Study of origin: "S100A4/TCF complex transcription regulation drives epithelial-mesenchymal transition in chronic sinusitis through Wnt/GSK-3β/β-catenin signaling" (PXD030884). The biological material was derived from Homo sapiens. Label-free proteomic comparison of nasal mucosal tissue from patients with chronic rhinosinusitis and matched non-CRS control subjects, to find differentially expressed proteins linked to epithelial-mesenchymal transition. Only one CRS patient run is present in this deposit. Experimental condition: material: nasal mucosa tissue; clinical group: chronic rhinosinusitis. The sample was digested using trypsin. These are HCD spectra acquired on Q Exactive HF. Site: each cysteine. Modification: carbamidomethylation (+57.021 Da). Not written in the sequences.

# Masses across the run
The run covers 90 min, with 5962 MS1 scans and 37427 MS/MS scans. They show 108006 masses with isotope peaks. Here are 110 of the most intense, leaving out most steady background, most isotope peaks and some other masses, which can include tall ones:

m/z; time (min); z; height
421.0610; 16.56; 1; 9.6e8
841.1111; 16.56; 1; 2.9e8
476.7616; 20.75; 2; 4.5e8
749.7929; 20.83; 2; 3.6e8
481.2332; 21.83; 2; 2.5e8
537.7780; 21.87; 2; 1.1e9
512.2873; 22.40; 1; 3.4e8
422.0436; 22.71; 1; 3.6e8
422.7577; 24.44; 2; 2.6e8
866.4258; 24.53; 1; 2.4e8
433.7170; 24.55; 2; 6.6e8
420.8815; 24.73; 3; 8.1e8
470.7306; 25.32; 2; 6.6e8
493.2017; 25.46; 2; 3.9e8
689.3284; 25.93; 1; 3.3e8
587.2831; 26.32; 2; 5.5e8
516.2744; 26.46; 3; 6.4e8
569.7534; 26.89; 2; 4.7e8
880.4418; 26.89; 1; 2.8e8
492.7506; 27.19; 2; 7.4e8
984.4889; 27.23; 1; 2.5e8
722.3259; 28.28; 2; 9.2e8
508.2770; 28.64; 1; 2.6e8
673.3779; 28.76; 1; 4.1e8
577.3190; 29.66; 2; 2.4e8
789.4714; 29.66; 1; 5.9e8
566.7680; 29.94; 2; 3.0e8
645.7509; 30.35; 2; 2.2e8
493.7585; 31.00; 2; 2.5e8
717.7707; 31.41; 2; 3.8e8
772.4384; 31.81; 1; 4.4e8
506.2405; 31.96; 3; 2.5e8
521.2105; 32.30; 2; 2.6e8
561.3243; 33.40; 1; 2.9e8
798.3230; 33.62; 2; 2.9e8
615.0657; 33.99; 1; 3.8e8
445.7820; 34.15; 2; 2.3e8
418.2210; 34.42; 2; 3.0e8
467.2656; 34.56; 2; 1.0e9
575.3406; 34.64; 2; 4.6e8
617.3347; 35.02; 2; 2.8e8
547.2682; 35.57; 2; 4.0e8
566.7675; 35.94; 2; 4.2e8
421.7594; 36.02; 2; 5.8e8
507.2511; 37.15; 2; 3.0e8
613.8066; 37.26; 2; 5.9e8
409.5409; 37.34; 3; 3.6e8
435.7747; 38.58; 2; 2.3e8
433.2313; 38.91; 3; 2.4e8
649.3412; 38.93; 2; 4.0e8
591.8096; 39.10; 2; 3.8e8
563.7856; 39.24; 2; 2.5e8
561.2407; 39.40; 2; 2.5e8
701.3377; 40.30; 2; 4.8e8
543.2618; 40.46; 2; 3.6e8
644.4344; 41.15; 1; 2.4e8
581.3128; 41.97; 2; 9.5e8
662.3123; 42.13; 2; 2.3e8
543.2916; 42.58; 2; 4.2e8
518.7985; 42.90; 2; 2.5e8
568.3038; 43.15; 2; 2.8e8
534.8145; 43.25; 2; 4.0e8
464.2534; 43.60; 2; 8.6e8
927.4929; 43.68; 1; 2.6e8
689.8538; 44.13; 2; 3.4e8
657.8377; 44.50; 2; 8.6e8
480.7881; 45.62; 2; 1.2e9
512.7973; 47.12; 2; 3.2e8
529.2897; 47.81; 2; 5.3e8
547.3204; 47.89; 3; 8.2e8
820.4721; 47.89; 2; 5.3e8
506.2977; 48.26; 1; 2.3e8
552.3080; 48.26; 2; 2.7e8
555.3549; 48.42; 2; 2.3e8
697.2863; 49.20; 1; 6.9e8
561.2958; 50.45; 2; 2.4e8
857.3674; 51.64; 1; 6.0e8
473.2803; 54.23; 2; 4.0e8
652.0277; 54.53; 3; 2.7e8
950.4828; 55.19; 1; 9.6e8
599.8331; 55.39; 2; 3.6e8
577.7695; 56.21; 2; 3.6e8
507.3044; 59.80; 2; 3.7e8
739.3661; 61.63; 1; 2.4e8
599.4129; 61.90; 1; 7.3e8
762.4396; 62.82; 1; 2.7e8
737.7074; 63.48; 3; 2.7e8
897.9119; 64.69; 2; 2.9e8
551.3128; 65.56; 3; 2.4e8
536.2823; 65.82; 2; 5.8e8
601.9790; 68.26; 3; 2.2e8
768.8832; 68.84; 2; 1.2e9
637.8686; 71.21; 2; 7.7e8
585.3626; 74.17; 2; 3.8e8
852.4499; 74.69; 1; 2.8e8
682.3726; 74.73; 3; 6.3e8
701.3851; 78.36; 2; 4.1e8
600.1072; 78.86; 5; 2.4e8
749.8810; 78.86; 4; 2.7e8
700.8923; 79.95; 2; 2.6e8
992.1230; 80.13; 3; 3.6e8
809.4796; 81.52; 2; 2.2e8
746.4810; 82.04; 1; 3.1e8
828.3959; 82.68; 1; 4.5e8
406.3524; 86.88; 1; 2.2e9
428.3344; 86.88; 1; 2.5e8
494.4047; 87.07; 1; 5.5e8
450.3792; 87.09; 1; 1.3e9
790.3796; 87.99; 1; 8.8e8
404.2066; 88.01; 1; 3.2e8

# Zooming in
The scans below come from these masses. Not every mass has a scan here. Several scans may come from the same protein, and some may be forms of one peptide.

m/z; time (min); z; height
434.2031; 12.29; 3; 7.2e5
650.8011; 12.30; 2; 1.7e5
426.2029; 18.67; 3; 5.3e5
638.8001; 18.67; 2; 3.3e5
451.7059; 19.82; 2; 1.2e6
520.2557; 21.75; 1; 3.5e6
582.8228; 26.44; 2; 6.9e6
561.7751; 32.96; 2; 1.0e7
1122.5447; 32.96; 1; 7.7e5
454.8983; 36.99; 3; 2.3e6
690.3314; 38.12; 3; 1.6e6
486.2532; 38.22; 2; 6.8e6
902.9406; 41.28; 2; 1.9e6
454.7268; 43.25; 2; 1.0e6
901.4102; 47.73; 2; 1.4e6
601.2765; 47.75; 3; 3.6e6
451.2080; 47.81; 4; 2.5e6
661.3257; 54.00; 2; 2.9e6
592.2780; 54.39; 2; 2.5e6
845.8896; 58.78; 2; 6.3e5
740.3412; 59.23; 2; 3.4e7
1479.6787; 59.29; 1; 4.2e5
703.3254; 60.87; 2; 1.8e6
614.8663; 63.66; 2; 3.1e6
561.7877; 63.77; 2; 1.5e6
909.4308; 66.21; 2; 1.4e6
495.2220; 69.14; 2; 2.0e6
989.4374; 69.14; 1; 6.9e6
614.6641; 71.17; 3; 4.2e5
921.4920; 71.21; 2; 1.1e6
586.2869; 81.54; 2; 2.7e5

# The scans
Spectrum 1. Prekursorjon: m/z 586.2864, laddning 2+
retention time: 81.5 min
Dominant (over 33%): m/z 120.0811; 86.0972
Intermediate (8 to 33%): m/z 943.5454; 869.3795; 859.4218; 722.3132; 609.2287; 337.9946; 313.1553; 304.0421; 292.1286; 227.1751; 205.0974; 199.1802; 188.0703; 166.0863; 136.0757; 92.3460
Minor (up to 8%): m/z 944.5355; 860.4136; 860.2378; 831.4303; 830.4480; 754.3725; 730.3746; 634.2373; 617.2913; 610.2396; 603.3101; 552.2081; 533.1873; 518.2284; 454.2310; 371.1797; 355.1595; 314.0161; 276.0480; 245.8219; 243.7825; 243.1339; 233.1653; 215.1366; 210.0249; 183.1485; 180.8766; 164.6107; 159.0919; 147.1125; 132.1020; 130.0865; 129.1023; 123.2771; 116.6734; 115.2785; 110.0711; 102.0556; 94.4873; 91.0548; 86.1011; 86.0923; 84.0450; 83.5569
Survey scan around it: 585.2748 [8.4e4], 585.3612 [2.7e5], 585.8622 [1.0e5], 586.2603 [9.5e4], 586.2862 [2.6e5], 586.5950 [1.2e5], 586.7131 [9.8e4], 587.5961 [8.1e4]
Peak identities:
ion	m/z
y1	166.0863
y2	313.1553
b5	454.2310
b6	617.2913
b7	730.3746
b8	859.4218
a8	831.4303
int. LE	243.1339
int. GAY	292.1286
int. PEGA	355.1595
int. PEGAY	518.2284
E-H2O immonium	84.0450
L/I immonium	86.0972
E immonium	102.0556
F immonium	120.0811
Y immonium	136.0757
First choice: VPEGAYLEFF (tentative)
From: Laminin subunit beta-1 (LAMB1, P07942), if the peptide is right

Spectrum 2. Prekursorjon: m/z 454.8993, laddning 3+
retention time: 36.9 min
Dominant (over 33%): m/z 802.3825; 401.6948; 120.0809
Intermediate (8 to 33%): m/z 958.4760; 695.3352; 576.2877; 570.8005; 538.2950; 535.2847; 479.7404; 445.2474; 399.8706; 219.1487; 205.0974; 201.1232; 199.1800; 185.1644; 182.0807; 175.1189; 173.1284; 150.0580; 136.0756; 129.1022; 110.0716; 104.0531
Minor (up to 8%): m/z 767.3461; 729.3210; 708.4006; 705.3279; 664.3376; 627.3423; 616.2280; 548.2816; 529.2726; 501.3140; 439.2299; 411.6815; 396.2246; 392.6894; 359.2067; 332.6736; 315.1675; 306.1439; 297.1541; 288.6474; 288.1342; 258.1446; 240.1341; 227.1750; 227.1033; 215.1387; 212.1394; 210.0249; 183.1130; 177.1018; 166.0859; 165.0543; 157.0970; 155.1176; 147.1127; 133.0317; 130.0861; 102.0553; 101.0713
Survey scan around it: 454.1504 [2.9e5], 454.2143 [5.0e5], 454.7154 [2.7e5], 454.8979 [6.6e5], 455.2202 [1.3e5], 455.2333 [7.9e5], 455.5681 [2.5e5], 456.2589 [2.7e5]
Peak identities:
ion	m/z
y1	175.1189
y3	439.2299
y4	576.2877
y4++	288.6474
y5	705.3279
y6	802.3825
y6++	401.6948
y8	958.4760
y8++	479.7404
y9++	529.2726
b2	205.0974
b3	306.1439
y6-H2O++	392.6894
b3-H2O	288.1342
a2	177.1018
int. VG-CO	129.1022
int. VG	157.0970
int. TV-CO	173.1284
int. TV-H2O	183.1130
int. TV	201.1232
int. PE	227.1033
int. GTV-H2O	240.1341
int. GTV	258.1446
int. GTVG	315.1675
E immonium	102.0553
H immonium	110.0716
F immonium	120.0809
Y immonium	136.0756
First choice: FGTVGVPEHTYR (confident)
From: Thy-1 membrane glycoprotein (THY1, P04216)

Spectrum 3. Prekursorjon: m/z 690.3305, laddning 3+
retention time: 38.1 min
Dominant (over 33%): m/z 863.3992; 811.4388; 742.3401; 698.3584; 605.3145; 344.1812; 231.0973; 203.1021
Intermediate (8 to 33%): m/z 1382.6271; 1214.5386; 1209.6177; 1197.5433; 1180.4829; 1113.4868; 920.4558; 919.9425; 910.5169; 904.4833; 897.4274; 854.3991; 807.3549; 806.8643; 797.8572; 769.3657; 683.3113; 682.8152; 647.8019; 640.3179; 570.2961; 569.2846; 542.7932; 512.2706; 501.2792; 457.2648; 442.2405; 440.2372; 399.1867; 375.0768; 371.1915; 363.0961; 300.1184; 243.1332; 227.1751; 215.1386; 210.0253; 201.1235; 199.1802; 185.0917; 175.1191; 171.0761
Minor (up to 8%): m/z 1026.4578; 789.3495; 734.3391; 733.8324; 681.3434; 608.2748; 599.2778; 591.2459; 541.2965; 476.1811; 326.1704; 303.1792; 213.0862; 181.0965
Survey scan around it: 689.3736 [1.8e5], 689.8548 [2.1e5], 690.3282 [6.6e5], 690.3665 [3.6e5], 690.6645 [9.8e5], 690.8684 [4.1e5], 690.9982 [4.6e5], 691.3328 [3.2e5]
Peak identities:
ion	m/z
y1	175.1191
y2	303.1792
y3	440.2372
y4	569.2846
y5	640.3179
y6	769.3657
y7	897.4274
y8	1026.4578
y9	1113.4868
y10	1214.5386
y12	1382.6271
y13++	742.3401
y14++	806.8643
y15++	863.3992
y16++	919.9425
b2	231.0973
b3	344.1812
b4	457.2648
y12-H2O++	682.8152
y12-NH3++	683.3113
y13-NH3++	733.8324
y14-H2O++	797.8572
y15-H2O++	854.3991
b2-H2O	213.0862
b3-H2O	326.1704
a2	203.1021
int. IL-CO	199.1802
int. EI-CO	215.1386
int. IL	227.1751
int. EI	243.1332
int. TPAT	371.1915
int. ETPA	399.1867
y13-NH3++ isotope	734.3391
First choice: TEILETPATSEQEAEHQR (confident)
From: Ras GTPase-activating-like protein IQGAP1 (IQGAP1, P46940)

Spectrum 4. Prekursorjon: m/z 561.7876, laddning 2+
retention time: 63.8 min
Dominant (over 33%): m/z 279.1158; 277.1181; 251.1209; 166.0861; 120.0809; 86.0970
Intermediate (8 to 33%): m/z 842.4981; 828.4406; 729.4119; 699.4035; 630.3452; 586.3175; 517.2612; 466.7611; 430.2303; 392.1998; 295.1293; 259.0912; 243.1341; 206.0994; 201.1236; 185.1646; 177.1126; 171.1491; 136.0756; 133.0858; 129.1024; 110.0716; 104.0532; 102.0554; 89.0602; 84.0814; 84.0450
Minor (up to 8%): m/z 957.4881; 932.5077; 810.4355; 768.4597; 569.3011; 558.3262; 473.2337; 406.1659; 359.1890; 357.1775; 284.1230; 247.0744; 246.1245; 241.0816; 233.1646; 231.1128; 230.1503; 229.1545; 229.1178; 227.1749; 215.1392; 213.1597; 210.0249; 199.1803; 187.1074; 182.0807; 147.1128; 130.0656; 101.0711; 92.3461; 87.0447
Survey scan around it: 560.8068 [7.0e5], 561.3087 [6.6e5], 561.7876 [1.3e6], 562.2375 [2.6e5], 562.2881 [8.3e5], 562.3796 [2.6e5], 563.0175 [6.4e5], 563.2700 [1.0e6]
Peak identities:
ion	m/z
y1	166.0861
y2	295.1293
b2	230.1503
b3	359.1890
b4	473.2337
b5	586.3175
b6	699.4035
b7	828.4406
b8	957.4881
y2-H2O	277.1181
y3-H2O	406.1659
b5-NH3	569.3011
b7-H2O	810.4355
a5	558.3262
int. ENI	357.1775
E-H2O immonium	84.0450
K-NH3 immonium	84.0814
L/I immonium	86.0970
E immonium	102.0554
F immonium	120.0809
First choice: TKENILEEF (confident)
From: Heterogeneous nuclear ribonucleoprotein R (HNRNPR, O43390)

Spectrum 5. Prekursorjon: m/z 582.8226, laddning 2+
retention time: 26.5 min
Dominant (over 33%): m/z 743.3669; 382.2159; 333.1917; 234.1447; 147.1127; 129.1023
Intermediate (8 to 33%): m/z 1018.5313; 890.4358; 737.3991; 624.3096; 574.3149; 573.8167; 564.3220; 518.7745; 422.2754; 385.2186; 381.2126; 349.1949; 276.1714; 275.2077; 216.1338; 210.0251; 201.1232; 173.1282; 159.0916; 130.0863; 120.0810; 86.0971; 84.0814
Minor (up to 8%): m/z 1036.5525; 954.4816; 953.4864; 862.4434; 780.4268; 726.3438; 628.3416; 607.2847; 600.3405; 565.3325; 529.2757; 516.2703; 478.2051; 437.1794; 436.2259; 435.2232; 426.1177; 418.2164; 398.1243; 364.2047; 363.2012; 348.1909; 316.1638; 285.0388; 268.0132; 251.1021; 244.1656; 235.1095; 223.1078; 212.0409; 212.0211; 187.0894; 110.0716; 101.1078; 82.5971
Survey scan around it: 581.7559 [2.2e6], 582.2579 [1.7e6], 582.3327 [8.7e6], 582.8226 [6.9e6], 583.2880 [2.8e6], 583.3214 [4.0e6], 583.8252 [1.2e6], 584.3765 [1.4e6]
Peak identities:
ion	m/z
y1	147.1127
y2	275.2077
y3	422.2754
y7	780.4268
b3	385.2186
b5	529.2757
b6	628.3416
b7	743.3669
b8	890.4358
b9	1018.5313
y1-H2O	129.1023
y1-NH3	130.0863
b7-NH3	726.3438
a8	862.4434
prec-H2O++	573.8167
K-NH3 immonium	84.0814
L/I immonium	86.0971
K immonium	101.1078
F immonium	120.0810
prec-H2O++ isotope	574.3149
First choice: RLDGSVDFKK (confident)
From: Fibrinogen gamma chain (FGG, P02679)

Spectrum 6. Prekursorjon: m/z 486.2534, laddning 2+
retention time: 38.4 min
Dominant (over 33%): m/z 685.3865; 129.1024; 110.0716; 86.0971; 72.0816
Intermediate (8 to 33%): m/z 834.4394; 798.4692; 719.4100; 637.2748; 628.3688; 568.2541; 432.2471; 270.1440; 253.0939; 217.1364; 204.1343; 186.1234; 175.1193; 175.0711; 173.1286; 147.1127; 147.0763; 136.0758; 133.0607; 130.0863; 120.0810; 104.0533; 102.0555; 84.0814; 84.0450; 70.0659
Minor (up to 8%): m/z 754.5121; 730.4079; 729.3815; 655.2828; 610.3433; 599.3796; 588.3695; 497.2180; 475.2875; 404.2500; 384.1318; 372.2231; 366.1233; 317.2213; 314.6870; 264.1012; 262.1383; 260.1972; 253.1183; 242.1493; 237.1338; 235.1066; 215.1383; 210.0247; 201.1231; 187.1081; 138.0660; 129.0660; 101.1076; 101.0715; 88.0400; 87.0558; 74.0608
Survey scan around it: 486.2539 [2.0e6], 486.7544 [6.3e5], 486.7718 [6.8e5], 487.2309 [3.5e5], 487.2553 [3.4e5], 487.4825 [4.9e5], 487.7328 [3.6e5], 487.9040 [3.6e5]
Peak identities:
ion	m/z
y1	147.1127
y2	204.1343
y3	317.2213
y4	404.2500
y5	475.2875
y6	588.3695
y7	719.4100
y8	834.4394
b2	253.0939
b3	384.1318
b4	497.2180
b5	568.2541
b6	655.2828
y1-H2O	129.1024
y1-NH3	130.0863
y2-H2O	186.1234
y2-NH3	187.1081
b3-H2O	366.1233
b6-H2O	637.2748
int. SL-CO	173.1286
int. SL	201.1231
K-NH3 immonium	84.0814
L/I immonium	86.0971
D immonium	88.0400
K immonium	101.1076
M immonium	104.0533
H immonium	110.0716
First choice: HDMLASLGK (confident)
From: Myosin regulatory light polypeptide 9 (MYL9, P24844) (or a close relative)

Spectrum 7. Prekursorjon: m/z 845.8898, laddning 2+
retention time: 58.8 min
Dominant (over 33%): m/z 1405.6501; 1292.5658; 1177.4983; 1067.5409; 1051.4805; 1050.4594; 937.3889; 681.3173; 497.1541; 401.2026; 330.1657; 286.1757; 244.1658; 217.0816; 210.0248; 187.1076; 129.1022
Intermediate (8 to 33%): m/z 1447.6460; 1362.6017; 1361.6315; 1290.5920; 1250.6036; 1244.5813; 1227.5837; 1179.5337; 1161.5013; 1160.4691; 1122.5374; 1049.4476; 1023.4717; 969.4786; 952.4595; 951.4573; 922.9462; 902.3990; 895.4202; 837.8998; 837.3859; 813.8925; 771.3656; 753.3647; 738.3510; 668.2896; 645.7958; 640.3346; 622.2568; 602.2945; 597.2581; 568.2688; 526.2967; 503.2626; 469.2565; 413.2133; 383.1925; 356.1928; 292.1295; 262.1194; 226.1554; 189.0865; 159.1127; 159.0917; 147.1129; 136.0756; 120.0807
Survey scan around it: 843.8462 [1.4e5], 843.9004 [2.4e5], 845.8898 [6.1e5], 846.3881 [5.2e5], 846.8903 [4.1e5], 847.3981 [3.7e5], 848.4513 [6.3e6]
Peak identities:
ion	m/z
y1	147.1129
y2	244.1658
y4	503.2626
y5	640.3346
y6	771.3656
y7	902.3990
y8	1049.4476
y9	1177.4983
y10	1290.5920
y10++	645.7958
y11	1361.6315
y11++	681.3173
b2	217.0816
b3	330.1657
b4	401.2026
b9	1051.4805
b12	1447.6460
y1-H2O	129.1022
y2-H2O	226.1554
y9-NH3	1160.4691
b4-H2O	383.1925
a2	189.0865
a9	1023.4717
prec-CH4SO++	813.8925
prec-NH3++	837.3859
First choice: SEIAIQM[+15.9949]MMHMQPK (fairly confident) / SEIAIQMM[+15.9949]MHMQPK (doubtful)
These differ only in where the modification sits.
From: Prosaposin (PSAP, P07602)

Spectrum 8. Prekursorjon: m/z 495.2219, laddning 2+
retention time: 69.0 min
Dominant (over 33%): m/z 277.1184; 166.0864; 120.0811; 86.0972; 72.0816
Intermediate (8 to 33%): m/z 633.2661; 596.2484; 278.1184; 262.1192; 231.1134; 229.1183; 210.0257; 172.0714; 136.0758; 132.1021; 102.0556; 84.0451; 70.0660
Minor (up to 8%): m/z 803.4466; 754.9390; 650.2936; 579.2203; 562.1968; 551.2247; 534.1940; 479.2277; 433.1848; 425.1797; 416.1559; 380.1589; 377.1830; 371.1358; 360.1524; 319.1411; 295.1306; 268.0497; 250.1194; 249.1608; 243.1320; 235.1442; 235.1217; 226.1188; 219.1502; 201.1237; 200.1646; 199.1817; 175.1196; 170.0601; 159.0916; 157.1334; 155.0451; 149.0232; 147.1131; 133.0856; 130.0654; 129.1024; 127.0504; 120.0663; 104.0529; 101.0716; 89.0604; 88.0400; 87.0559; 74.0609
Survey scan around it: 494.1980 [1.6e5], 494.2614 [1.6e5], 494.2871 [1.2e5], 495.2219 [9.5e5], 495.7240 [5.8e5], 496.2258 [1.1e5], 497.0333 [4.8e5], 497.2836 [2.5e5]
Peak identities:
ion	m/z
y1	166.0864
y2	295.1306
b2	172.0714
b3	319.1411
b4	433.1848
b5	596.2484
y2-H2O	277.1184
b2-NH3	155.0451
b4-NH3	416.1559
b5-NH3	579.2203
int. VE-CO	201.1237
int. VE	229.1183
int. NF	262.1192
int. NYV	377.1830
V immonium	72.0816
E-H2O immonium	84.0451
N immonium	87.0559
E immonium	102.0556
F immonium	120.0811
Y immonium	136.0758
First choice: GNFNYVEF (confident)
From: Myosin regulatory light polypeptide 9 (MYL9, P24844)

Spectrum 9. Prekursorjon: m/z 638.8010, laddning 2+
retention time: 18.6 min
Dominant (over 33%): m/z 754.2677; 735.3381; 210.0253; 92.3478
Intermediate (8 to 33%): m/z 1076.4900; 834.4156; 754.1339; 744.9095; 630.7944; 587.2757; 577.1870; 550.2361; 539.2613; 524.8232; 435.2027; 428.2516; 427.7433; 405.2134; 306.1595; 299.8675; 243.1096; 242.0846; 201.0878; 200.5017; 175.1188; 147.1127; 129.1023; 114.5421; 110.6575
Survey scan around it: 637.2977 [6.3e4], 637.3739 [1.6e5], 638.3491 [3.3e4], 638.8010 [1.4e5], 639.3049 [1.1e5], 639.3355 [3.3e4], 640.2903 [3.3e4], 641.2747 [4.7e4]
Peak identities:
ion	m/z
y1	175.1188
y2	306.1595
y3	435.2027
y4	550.2361
y6	735.3381
y7	834.4156
b2	201.0878
First choice: AENQVGKDEMR (confident)
From: Matrix-remodeling-associated protein 5 (MXRA5, Q9NR99)

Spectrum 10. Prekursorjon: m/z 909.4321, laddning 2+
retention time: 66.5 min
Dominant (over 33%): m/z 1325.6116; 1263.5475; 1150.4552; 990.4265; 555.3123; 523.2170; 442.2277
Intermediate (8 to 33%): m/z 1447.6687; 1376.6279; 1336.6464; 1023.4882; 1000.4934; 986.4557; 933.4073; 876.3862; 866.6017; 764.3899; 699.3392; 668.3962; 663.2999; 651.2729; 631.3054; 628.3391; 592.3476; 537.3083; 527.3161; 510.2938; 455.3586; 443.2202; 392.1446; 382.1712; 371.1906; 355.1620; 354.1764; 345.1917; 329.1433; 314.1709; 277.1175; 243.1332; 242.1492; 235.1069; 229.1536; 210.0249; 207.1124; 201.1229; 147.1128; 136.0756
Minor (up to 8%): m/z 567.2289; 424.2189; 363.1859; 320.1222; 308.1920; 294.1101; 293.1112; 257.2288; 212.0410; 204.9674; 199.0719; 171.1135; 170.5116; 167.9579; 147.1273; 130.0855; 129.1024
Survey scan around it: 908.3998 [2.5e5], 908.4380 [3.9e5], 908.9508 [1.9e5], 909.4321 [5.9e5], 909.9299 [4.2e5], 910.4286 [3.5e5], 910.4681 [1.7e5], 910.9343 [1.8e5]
Peak identities:
ion	m/z
y1	147.1128
y3	363.1859
y4	523.2170
y6	651.2729
y8	876.3862
y9	933.4073
y10	990.4265
y11	1150.4552
y12	1263.5475
y13	1376.6279
y14	1447.6687
b3	242.1492
b4	371.1906
b5	442.2277
b6	555.3123
b7	668.3962
y1-H2O	129.1024
y1-NH3	130.0855
b5-H2O	424.2189
b6-H2O	537.3083
a6	527.3161
int. LE	243.1332
int. ALE	314.1709
int. PQGA	354.1764
First choice: GALEALLCGGPQGACSEK (confident)
From: Marginal zone B- and B1-cell-specific protein (MZB1, Q8WU39)

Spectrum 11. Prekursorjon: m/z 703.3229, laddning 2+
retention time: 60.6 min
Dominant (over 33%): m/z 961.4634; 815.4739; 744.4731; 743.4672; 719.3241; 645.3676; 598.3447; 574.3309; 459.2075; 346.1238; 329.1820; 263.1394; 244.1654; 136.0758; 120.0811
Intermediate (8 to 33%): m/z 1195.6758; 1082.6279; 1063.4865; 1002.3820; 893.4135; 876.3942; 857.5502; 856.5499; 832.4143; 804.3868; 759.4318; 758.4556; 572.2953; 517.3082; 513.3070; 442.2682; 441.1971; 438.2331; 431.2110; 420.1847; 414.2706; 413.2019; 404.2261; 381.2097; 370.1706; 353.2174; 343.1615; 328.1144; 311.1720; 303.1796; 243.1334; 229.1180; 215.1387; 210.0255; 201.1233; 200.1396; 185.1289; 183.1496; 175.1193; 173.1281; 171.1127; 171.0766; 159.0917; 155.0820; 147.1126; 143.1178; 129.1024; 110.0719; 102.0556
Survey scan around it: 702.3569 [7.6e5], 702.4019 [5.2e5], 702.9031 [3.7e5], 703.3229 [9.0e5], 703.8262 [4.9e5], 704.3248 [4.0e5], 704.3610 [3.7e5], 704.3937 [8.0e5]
Peak identities:
ion	m/z
y1	175.1193
y2	303.1796
b2	215.1387
b3	329.1820
b4	442.2682
b3-H2O	311.1720
a4	414.2706
E immonium	102.0556
First choice: LTNIEEENCQR (tentative)
From: Ras GTPase-activating-like protein IQGAP1 (IQGAP1, P46940), if the peptide is right

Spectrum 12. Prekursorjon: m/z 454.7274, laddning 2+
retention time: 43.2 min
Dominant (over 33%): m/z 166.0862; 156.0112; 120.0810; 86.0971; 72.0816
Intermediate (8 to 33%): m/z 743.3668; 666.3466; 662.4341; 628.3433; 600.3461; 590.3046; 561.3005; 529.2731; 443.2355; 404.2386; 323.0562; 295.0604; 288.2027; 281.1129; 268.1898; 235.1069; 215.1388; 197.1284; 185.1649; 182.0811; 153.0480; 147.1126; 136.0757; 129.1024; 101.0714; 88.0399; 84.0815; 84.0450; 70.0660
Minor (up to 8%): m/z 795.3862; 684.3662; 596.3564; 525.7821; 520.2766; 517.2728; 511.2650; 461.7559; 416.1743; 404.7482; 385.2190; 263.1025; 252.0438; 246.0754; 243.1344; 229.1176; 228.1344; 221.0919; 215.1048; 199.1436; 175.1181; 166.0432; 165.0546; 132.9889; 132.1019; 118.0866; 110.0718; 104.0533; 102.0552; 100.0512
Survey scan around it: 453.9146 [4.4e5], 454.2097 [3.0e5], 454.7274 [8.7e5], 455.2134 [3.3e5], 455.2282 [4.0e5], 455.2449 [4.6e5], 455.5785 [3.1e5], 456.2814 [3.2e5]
Relative to scan 5, the neutral mass is about 256.19 Da lighter. Shared peaks include that scan's b3, b5, b6 and b7. Moved by the same mass: that scan's y3 to 166.0862 (y1 here).
Peak identities:
ion	m/z
y1	166.0862
y2	281.1129
b3	385.2190
b5	529.2731
b6	628.3433
b7	743.3668
y2-H2O	263.1025
b5-H2O	511.2650
a6	600.3461
int. LD	229.1176
V immonium	72.0816
L/I immonium	86.0971
D immonium	88.0399
F immonium	120.0810
First choice: RLDGSVDF (fairly confident)
From: Fibrinogen gamma chain (FGG, P02679)

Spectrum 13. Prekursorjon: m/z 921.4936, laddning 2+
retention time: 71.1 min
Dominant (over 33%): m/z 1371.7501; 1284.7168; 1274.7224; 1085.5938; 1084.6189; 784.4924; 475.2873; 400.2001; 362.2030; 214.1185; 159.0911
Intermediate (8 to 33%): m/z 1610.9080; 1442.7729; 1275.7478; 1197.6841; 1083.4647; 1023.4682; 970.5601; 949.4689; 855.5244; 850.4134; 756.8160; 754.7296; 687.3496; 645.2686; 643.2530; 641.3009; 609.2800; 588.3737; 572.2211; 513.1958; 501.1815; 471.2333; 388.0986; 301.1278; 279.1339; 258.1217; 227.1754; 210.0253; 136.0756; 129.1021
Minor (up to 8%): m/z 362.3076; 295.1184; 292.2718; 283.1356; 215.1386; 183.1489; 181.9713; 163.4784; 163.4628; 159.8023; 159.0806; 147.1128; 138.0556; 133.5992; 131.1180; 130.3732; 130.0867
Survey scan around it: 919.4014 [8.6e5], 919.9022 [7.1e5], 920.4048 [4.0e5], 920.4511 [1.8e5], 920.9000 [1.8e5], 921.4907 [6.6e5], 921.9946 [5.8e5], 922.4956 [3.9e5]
Peak identities:
ion	m/z
y1	147.1128
y3	362.2030
y4	475.2873
y5	588.3737
y7	784.4924
y8	855.5244
y9	970.5601
y11	1197.6841
y12	1284.7168
y13	1371.7501
y14	1442.7729
b2	214.1185
b3	400.2001
b4	471.2333
y1-H2O	129.1021
y1-NH3	130.0867
int. LI	227.1754
int. WA	258.1217
int. NW	301.1278
W immonium	159.0911
First choice: VNWASSINDAPVLISQK (confident)
From: Complement component C9 (C9, P02748)

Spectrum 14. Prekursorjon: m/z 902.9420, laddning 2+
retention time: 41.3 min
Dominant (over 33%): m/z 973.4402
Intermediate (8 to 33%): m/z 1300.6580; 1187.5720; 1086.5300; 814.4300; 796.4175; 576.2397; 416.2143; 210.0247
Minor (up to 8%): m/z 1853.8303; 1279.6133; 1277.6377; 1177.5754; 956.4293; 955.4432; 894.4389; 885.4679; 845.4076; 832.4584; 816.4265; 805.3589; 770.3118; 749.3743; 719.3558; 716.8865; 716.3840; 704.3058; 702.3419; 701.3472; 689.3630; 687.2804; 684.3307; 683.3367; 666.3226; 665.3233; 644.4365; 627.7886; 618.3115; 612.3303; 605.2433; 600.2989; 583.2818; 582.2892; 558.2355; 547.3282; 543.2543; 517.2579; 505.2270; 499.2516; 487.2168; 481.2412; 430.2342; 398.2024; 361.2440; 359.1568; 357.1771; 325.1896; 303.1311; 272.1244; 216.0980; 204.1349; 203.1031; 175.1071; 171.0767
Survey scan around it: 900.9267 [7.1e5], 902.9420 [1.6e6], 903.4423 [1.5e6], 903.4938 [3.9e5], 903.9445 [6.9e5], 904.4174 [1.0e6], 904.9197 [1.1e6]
Peak identities:
ion	m/z
y2	204.1349
y4	416.2143
y5	576.2397
y6	704.3058
y7	805.3589
y9	973.4402
y10	1086.5300
y11	1187.5720
y12	1300.6580
b2	203.1031
b5	505.2270
b6	618.3115
b7	719.3558
y4-H2O	398.2024
y5-H2O	558.2355
y6-NH3	687.2804
y9-H2O	955.4432
y9-NH3	956.4293
y14-H2O++	749.3743
b3-H2O	272.1244
b4-H2O	359.1568
b6-H2O	600.2989
b7-H2O	701.3472
b7-NH3	702.3419
b8-H2O	814.4300
a2	175.1071
prec-NH3++	894.4389
int. SQ	216.0980
int. SSQ	303.1311
First choice: TTSSQLTLPATQCPDGK (confident)
From: Immunoglobulin alpha-2 heavy chain (P0DOX2) (or a close relative)

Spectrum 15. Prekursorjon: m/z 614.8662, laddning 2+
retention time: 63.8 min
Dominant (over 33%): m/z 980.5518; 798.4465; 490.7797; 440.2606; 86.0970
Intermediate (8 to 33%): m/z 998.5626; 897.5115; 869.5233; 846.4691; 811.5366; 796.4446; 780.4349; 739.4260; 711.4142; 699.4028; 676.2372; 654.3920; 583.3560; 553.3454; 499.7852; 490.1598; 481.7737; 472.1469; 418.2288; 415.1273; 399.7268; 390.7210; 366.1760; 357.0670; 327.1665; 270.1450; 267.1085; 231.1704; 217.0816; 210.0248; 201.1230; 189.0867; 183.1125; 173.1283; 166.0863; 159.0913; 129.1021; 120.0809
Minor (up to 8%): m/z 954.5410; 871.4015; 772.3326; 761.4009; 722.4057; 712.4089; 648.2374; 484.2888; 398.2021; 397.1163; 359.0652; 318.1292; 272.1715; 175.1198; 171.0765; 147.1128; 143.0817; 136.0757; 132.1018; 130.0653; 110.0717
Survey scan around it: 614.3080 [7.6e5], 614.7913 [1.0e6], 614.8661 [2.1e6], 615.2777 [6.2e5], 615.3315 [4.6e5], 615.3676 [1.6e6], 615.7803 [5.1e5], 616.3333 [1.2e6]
Peak identities:
ion	m/z
y1	132.1018
y2	231.1704
b4	484.2888
b5	583.3560
b6	654.3920
b7	711.4142
b8	798.4465
b8++	399.7268
b9	897.5115
b10	998.5626
b10++	499.7852
b8-H2O	780.4349
b8-H2O++	390.7210
b9-H2O++	440.2606
b10-H2O	980.5518
b10-H2O++	490.7797
a9	869.5233
int. VT-CO	173.1283
int. VT-H2O	183.1125
int. VT	201.1230
L/I immonium	86.0970
First choice: RLDVVAGSVTVL (confident)
From: EMILIN-1 (EMILIN1, Q9Y6C2)

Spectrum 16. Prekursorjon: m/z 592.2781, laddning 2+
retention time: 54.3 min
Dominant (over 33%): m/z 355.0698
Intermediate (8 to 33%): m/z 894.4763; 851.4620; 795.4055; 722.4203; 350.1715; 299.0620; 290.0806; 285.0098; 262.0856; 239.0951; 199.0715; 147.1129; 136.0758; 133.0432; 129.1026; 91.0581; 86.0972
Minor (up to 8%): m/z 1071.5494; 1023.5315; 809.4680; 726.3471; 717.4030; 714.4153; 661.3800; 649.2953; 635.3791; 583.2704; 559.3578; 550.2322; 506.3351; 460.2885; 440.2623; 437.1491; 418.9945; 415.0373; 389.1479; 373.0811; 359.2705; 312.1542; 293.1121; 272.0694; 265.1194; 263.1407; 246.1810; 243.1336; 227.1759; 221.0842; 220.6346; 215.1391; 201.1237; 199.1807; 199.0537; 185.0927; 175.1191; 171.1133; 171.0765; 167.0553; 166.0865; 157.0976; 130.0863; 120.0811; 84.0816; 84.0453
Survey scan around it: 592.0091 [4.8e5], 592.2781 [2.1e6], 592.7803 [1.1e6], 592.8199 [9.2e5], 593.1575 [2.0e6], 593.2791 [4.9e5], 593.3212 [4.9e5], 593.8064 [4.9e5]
Peak identities:
ion	m/z
y1	147.1129
y2	246.1810
y3	359.2705
y4	506.3351
y5	635.3791
y6	795.4055
y7	894.4763
y8	1023.5315
b2	290.0806
b3	389.1479
y1-H2O	129.1026
y1-NH3	130.0863
b2-H2O	272.0694
a1	133.0432
a2	262.0856
prec-H2O++	583.2704
int. CEF	437.1491
int. CEFL	550.2322
E-H2O immonium	84.0453
K-NH3 immonium	84.0816
L/I immonium	86.0972
F immonium	120.0811
First choice: CEVCEFLVK (confident)
From: Prosaposin (PSAP, P07602)

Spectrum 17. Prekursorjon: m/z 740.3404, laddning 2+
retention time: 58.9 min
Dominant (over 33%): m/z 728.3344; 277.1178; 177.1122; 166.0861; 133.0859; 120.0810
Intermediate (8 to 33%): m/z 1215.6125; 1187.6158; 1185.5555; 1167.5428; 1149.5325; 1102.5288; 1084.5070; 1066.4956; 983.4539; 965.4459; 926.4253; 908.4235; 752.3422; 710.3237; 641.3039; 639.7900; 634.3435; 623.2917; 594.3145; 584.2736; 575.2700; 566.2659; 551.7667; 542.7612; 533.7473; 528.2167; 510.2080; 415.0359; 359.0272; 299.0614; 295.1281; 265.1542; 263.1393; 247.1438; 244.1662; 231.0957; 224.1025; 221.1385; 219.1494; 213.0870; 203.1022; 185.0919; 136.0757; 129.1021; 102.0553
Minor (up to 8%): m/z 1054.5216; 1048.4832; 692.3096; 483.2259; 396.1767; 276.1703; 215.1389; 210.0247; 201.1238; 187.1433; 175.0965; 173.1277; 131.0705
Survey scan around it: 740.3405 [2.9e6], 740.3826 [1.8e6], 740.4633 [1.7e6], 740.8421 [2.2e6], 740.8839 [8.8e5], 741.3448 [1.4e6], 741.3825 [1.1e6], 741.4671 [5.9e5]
Peak identities:
ion	m/z
y1	166.0861
y2	295.1281
y3	396.1767
y7	752.3422
b5	528.2167
b6	641.3039
b7	728.3344
b9	926.4253
b10	983.4539
b11	1084.5070
b11++	542.7612
b12	1185.5555
y2-H2O	277.1178
b5-H2O	510.2080
b6-H2O	623.2917
b7-H2O	710.3237
b9-H2O	908.4235
b10-H2O	965.4459
b10-H2O++	483.2259
b11-H2O	1066.4956
b11-H2O++	533.7473
b12-H2O	1167.5428
b12-H2O++	584.2736
a1	102.0553
int. LS-CO	173.1277
int. SP	185.0919
int. LS	201.1238
int. TT	203.1022
int. TE-H2O	213.0870
int. TE	231.0957
F immonium	120.0810
First choice: EGFGHLSPTGTTEF (confident)
From: Fibrinogen gamma chain (FGG, P02679)

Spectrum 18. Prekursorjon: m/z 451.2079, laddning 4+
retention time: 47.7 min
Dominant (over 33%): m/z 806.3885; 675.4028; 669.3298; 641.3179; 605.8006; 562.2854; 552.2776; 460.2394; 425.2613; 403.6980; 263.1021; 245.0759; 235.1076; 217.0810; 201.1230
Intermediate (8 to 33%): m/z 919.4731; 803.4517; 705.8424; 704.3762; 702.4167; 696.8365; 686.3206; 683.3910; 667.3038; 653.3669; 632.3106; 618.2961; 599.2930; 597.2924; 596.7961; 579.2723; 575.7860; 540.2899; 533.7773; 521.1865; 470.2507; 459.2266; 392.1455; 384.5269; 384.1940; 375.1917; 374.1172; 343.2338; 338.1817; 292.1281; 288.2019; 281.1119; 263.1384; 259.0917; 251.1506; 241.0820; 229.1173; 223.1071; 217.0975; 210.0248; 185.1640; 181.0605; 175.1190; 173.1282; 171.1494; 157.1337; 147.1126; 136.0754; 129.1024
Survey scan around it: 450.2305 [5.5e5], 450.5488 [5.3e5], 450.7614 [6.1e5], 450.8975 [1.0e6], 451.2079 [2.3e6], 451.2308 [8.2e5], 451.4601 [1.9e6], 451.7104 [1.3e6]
Peak identities:
ion	m/z
y1	175.1190
y2	288.2019
y3	425.2613
y4	540.2899
y5	669.3298
y6	806.3885
y6++	403.6980
y7	919.4731
y7++	460.2394
y8++	533.7773
y9++	562.2854
y9+++	375.1917
y10++	605.8006
y11++	641.3179
y12++	705.8424
b2	263.1021
b3	392.1455
b4	521.1865
y10-H2O++	596.7961
y10-NH3++	597.2924
y11-H2O++	632.3106
y12-H2O++	696.8365
a2	235.1076
int. DE-CO	217.0810
int. EE-H2O	241.0820
int. DE	245.0759
int. IH	251.1506
int. EE	259.0917
int. SGF	292.1281
int. DEE	374.1172
First choice: FDEEASGFIHEDHLR (confident)
From: Myosin regulatory light polypeptide 9 (MYL9, P24844)

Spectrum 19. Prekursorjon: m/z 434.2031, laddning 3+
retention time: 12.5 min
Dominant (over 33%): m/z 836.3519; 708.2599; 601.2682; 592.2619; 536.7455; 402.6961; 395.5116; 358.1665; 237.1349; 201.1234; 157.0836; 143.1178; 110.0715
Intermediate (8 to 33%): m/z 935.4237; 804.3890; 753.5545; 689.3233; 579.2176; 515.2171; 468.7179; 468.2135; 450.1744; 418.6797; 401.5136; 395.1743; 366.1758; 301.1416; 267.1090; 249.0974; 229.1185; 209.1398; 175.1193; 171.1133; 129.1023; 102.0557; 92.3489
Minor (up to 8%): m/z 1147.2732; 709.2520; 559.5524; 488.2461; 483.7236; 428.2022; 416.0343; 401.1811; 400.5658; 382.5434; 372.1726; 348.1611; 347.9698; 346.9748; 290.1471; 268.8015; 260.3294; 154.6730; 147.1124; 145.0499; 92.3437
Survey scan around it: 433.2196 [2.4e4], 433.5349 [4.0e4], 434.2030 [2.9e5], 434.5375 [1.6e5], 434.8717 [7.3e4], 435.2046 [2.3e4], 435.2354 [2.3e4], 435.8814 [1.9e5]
Peak identities:
ion	m/z
y1	175.1193
y2	290.1471
y3	450.1744
y4	579.2176
y5	708.2599
y6	836.3519
y6++	418.6797
y7	935.4237
y7++	468.2135
y8++	536.7455
y8+++	358.1665
y9++	601.2682
y9+++	401.1811
b2	229.1185
b3	366.1758
y9-H2O++	592.2619
b3-H2O	348.1611
a2	201.1234
prec-H2O+++	428.2022
int. HV-CO	209.1398
int. HV	237.1349
int. EH-H2O	249.0974
int. EH	267.1090
E immonium	102.0557
H immonium	110.0715
y9+++ isotope	401.5136
y7++ isotope	468.7179
First choice: VEHVKEECDR (confident)
From: Prosaposin (PSAP, P07602)

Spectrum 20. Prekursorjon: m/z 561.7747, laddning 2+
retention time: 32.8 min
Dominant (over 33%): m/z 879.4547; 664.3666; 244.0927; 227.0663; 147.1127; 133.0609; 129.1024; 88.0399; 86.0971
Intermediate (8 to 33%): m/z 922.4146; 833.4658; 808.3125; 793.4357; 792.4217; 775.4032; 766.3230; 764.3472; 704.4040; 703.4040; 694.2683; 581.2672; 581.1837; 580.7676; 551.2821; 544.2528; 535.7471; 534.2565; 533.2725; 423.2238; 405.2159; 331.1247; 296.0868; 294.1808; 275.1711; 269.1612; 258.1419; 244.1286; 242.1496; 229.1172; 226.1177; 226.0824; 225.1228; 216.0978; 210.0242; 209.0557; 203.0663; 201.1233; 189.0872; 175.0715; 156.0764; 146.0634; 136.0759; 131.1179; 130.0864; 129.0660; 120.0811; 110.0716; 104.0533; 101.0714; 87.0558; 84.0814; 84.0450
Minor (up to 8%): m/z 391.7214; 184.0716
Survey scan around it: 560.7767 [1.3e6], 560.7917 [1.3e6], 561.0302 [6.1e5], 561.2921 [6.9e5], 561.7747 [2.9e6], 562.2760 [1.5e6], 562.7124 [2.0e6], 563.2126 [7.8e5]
Peak identities:
ion	m/z
y1	147.1127
y2	294.1808
y3	423.2238
y4	551.2821
y5	664.3666
y6	792.4217
y7	879.4547
b2	244.0927
b3	331.1247
y1-H2O	129.1024
y1-NH3	130.0864
y3-H2O	405.2159
y4-H2O	533.2725
y4-NH3	534.2565
y6-NH3	775.4032
b2-H2O	226.0824
b2-NH3	227.0663
a1	88.0399
a2	216.0978
int. QI	242.1496
E-H2O immonium	84.0450
K-NH3 immonium	84.0814
L/I immonium	86.0971
Q immonium	101.0714
F immonium	120.0811
First choice: DQSQIQEFK (confident)
From: Myosin regulatory light polypeptide 9 (MYL9, P24844) (or a close relative)

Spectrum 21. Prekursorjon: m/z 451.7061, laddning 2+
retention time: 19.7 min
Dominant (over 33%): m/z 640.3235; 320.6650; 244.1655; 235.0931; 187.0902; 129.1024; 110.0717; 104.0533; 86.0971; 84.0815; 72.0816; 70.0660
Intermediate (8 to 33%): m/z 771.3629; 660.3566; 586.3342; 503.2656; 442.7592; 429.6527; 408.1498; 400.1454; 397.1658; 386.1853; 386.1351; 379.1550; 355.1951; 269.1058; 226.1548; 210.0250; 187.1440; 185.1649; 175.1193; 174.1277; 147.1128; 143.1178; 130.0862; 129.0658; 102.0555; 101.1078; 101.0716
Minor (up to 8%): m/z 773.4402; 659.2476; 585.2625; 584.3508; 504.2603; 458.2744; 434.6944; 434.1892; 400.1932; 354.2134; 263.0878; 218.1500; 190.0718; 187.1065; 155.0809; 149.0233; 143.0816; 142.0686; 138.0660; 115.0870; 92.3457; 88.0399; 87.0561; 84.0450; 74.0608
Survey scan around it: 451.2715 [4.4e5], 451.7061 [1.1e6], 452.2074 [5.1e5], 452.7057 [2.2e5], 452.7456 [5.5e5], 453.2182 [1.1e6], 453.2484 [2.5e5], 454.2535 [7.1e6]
Compared with scan 7, the neutral mass is about 788.37 Da lighter. Shared peaks include scan 7's y1, y2, y4, y5 and y6.
Peak identities:
ion	m/z
y1	147.1128
y2	244.1655
y4	503.2656
y5	640.3235
y5++	320.6650
y6	771.3629
y6++	386.1853
b2	263.0878
b3	400.1454
b5	659.2476
y1-H2O	129.1024
y1-NH3	130.0862
y2-H2O	226.1548
y3-H2O	354.2134
y3-NH3	355.1951
a2	235.0931
int. MH	269.1058
int. HMQ	397.1658
P immonium	70.0660
Q-NH3 immonium	84.0450
K-NH3 immonium	84.0815
Q immonium	101.0716
K immonium	101.1078
M immonium	104.0533
H immonium	110.0717
First choice: MMHMQPK (fairly confident)
From: Prosaposin (PSAP, P07602)

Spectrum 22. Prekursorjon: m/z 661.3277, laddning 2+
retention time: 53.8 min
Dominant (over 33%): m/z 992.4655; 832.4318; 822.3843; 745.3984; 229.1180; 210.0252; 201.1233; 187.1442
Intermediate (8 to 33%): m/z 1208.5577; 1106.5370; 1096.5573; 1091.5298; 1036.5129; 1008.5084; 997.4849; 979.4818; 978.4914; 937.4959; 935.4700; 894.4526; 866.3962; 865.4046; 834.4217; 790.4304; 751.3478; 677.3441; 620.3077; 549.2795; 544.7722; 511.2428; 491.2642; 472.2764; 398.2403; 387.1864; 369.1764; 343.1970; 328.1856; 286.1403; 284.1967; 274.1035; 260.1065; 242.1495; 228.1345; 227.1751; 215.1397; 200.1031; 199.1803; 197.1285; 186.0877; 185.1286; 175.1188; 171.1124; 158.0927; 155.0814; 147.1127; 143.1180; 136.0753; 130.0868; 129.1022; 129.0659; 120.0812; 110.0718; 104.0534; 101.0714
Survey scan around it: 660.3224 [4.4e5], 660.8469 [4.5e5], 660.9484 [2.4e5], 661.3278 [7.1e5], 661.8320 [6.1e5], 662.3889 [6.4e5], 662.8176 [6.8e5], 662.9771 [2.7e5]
Peak identities:
ion	m/z
y1	147.1127
y4	491.2642
y5	620.3077
y6	751.3478
y7	822.3843
y8	935.4700
y9	1036.5129
y11	1208.5577
b2	171.1124
b3	286.1403
b4	387.1864
y1-H2O	129.1022
y1-NH3	130.0868
y2-NH3	201.1233
b4-H2O	369.1764
a2	143.1180
int. GDT	274.1035
M immonium	104.0534
First choice: LGDTIAMECLAK (confident)
From: Matrix-remodeling-associated protein 5 (MXRA5, Q9NR99)

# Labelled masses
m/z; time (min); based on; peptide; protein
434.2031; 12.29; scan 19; VEHVKEECDR; PSAP
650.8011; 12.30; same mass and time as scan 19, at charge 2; VEHVKEECDR; PSAP
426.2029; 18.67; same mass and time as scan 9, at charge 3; AENQVGKDEMR; MXRA5
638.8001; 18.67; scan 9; AENQVGKDEMR; MXRA5
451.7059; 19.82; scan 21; MMHMQPK; PSAP
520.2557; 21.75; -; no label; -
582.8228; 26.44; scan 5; RLDGSVDFKK; FGG
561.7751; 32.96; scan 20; DQSQIQEFK; MYL9 (or a close relative)
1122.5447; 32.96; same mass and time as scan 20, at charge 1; DQSQIQEFK; MYL9 (or a close relative)
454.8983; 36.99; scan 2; FGTVGVPEHTYR; THY1
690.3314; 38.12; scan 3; TEILETPATSEQEAEHQR; IQGAP1
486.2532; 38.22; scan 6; HDMLASLGK; MYL9 (or a close relative)
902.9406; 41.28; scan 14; TTSSQLTLPATQCPDGK; Immunoglobulin alpha-2 heavy chain (P0DOX2) (or a close relative)
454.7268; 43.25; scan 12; RLDGSVDF; FGG
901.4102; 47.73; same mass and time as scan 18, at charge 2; FDEEASGFIHEDHLR; MYL9
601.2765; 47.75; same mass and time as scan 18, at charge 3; FDEEASGFIHEDHLR; MYL9
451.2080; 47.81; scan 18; FDEEASGFIHEDHLR; MYL9
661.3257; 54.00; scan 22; LGDTIAMECLAK; MXRA5
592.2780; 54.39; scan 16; CEVCEFLVK; PSAP
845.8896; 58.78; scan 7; SEIAIQM[+15.9949]MMHMQPK (site uncertain); PSAP
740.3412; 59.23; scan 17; EGFGHLSPTGTTEF; FGG
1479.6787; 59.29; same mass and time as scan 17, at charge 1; EGFGHLSPTGTTEF; FGG
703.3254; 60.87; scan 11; LTNIEEENCQR (uncertain); IQGAP1, if the peptide is right
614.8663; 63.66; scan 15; RLDVVAGSVTVL; EMILIN1
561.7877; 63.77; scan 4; TKENILEEF; HNRNPR
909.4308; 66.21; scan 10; GALEALLCGGPQGACSEK; MZB1
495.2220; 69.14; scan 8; GNFNYVEF; MYL9
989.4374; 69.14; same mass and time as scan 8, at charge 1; GNFNYVEF; MYL9
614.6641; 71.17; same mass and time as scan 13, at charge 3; VNWASSINDAPVLISQK; C9
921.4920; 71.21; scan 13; VNWASSINDAPVLISQK; C9
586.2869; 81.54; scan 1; VPEGAYLEFF (uncertain); LAMB1, if the peptide is right

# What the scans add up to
- Scans 5, 12 and 17: 3 peptides of Fibrinogen gamma chain (FGG, P02679). These scans cover residues 223-232 and 239-252 of its 453 residues.
- Scans 6, 8, 18 and 20: 4 peptides of Myosin regulatory light polypeptide 9 (MYL9, P24844). These scans cover residues 27-35, 55-63, 110-124 and 152-159 of its 172 residues. 2 of the peptides could also come from a close relative.
- Scans 7, 16, 19 and 21: 4 peptides of Prosaposin (PSAP, P07602). These scans cover residues 223-232, 249-262 and 315-323 of its 524 residues.
- Scans 9 and 22: 2 peptides of Matrix-remodeling-associated protein 5 (MXRA5, Q9NR99). These scans cover residues 1964-1975 and 2326-2336 of its 2828 residues.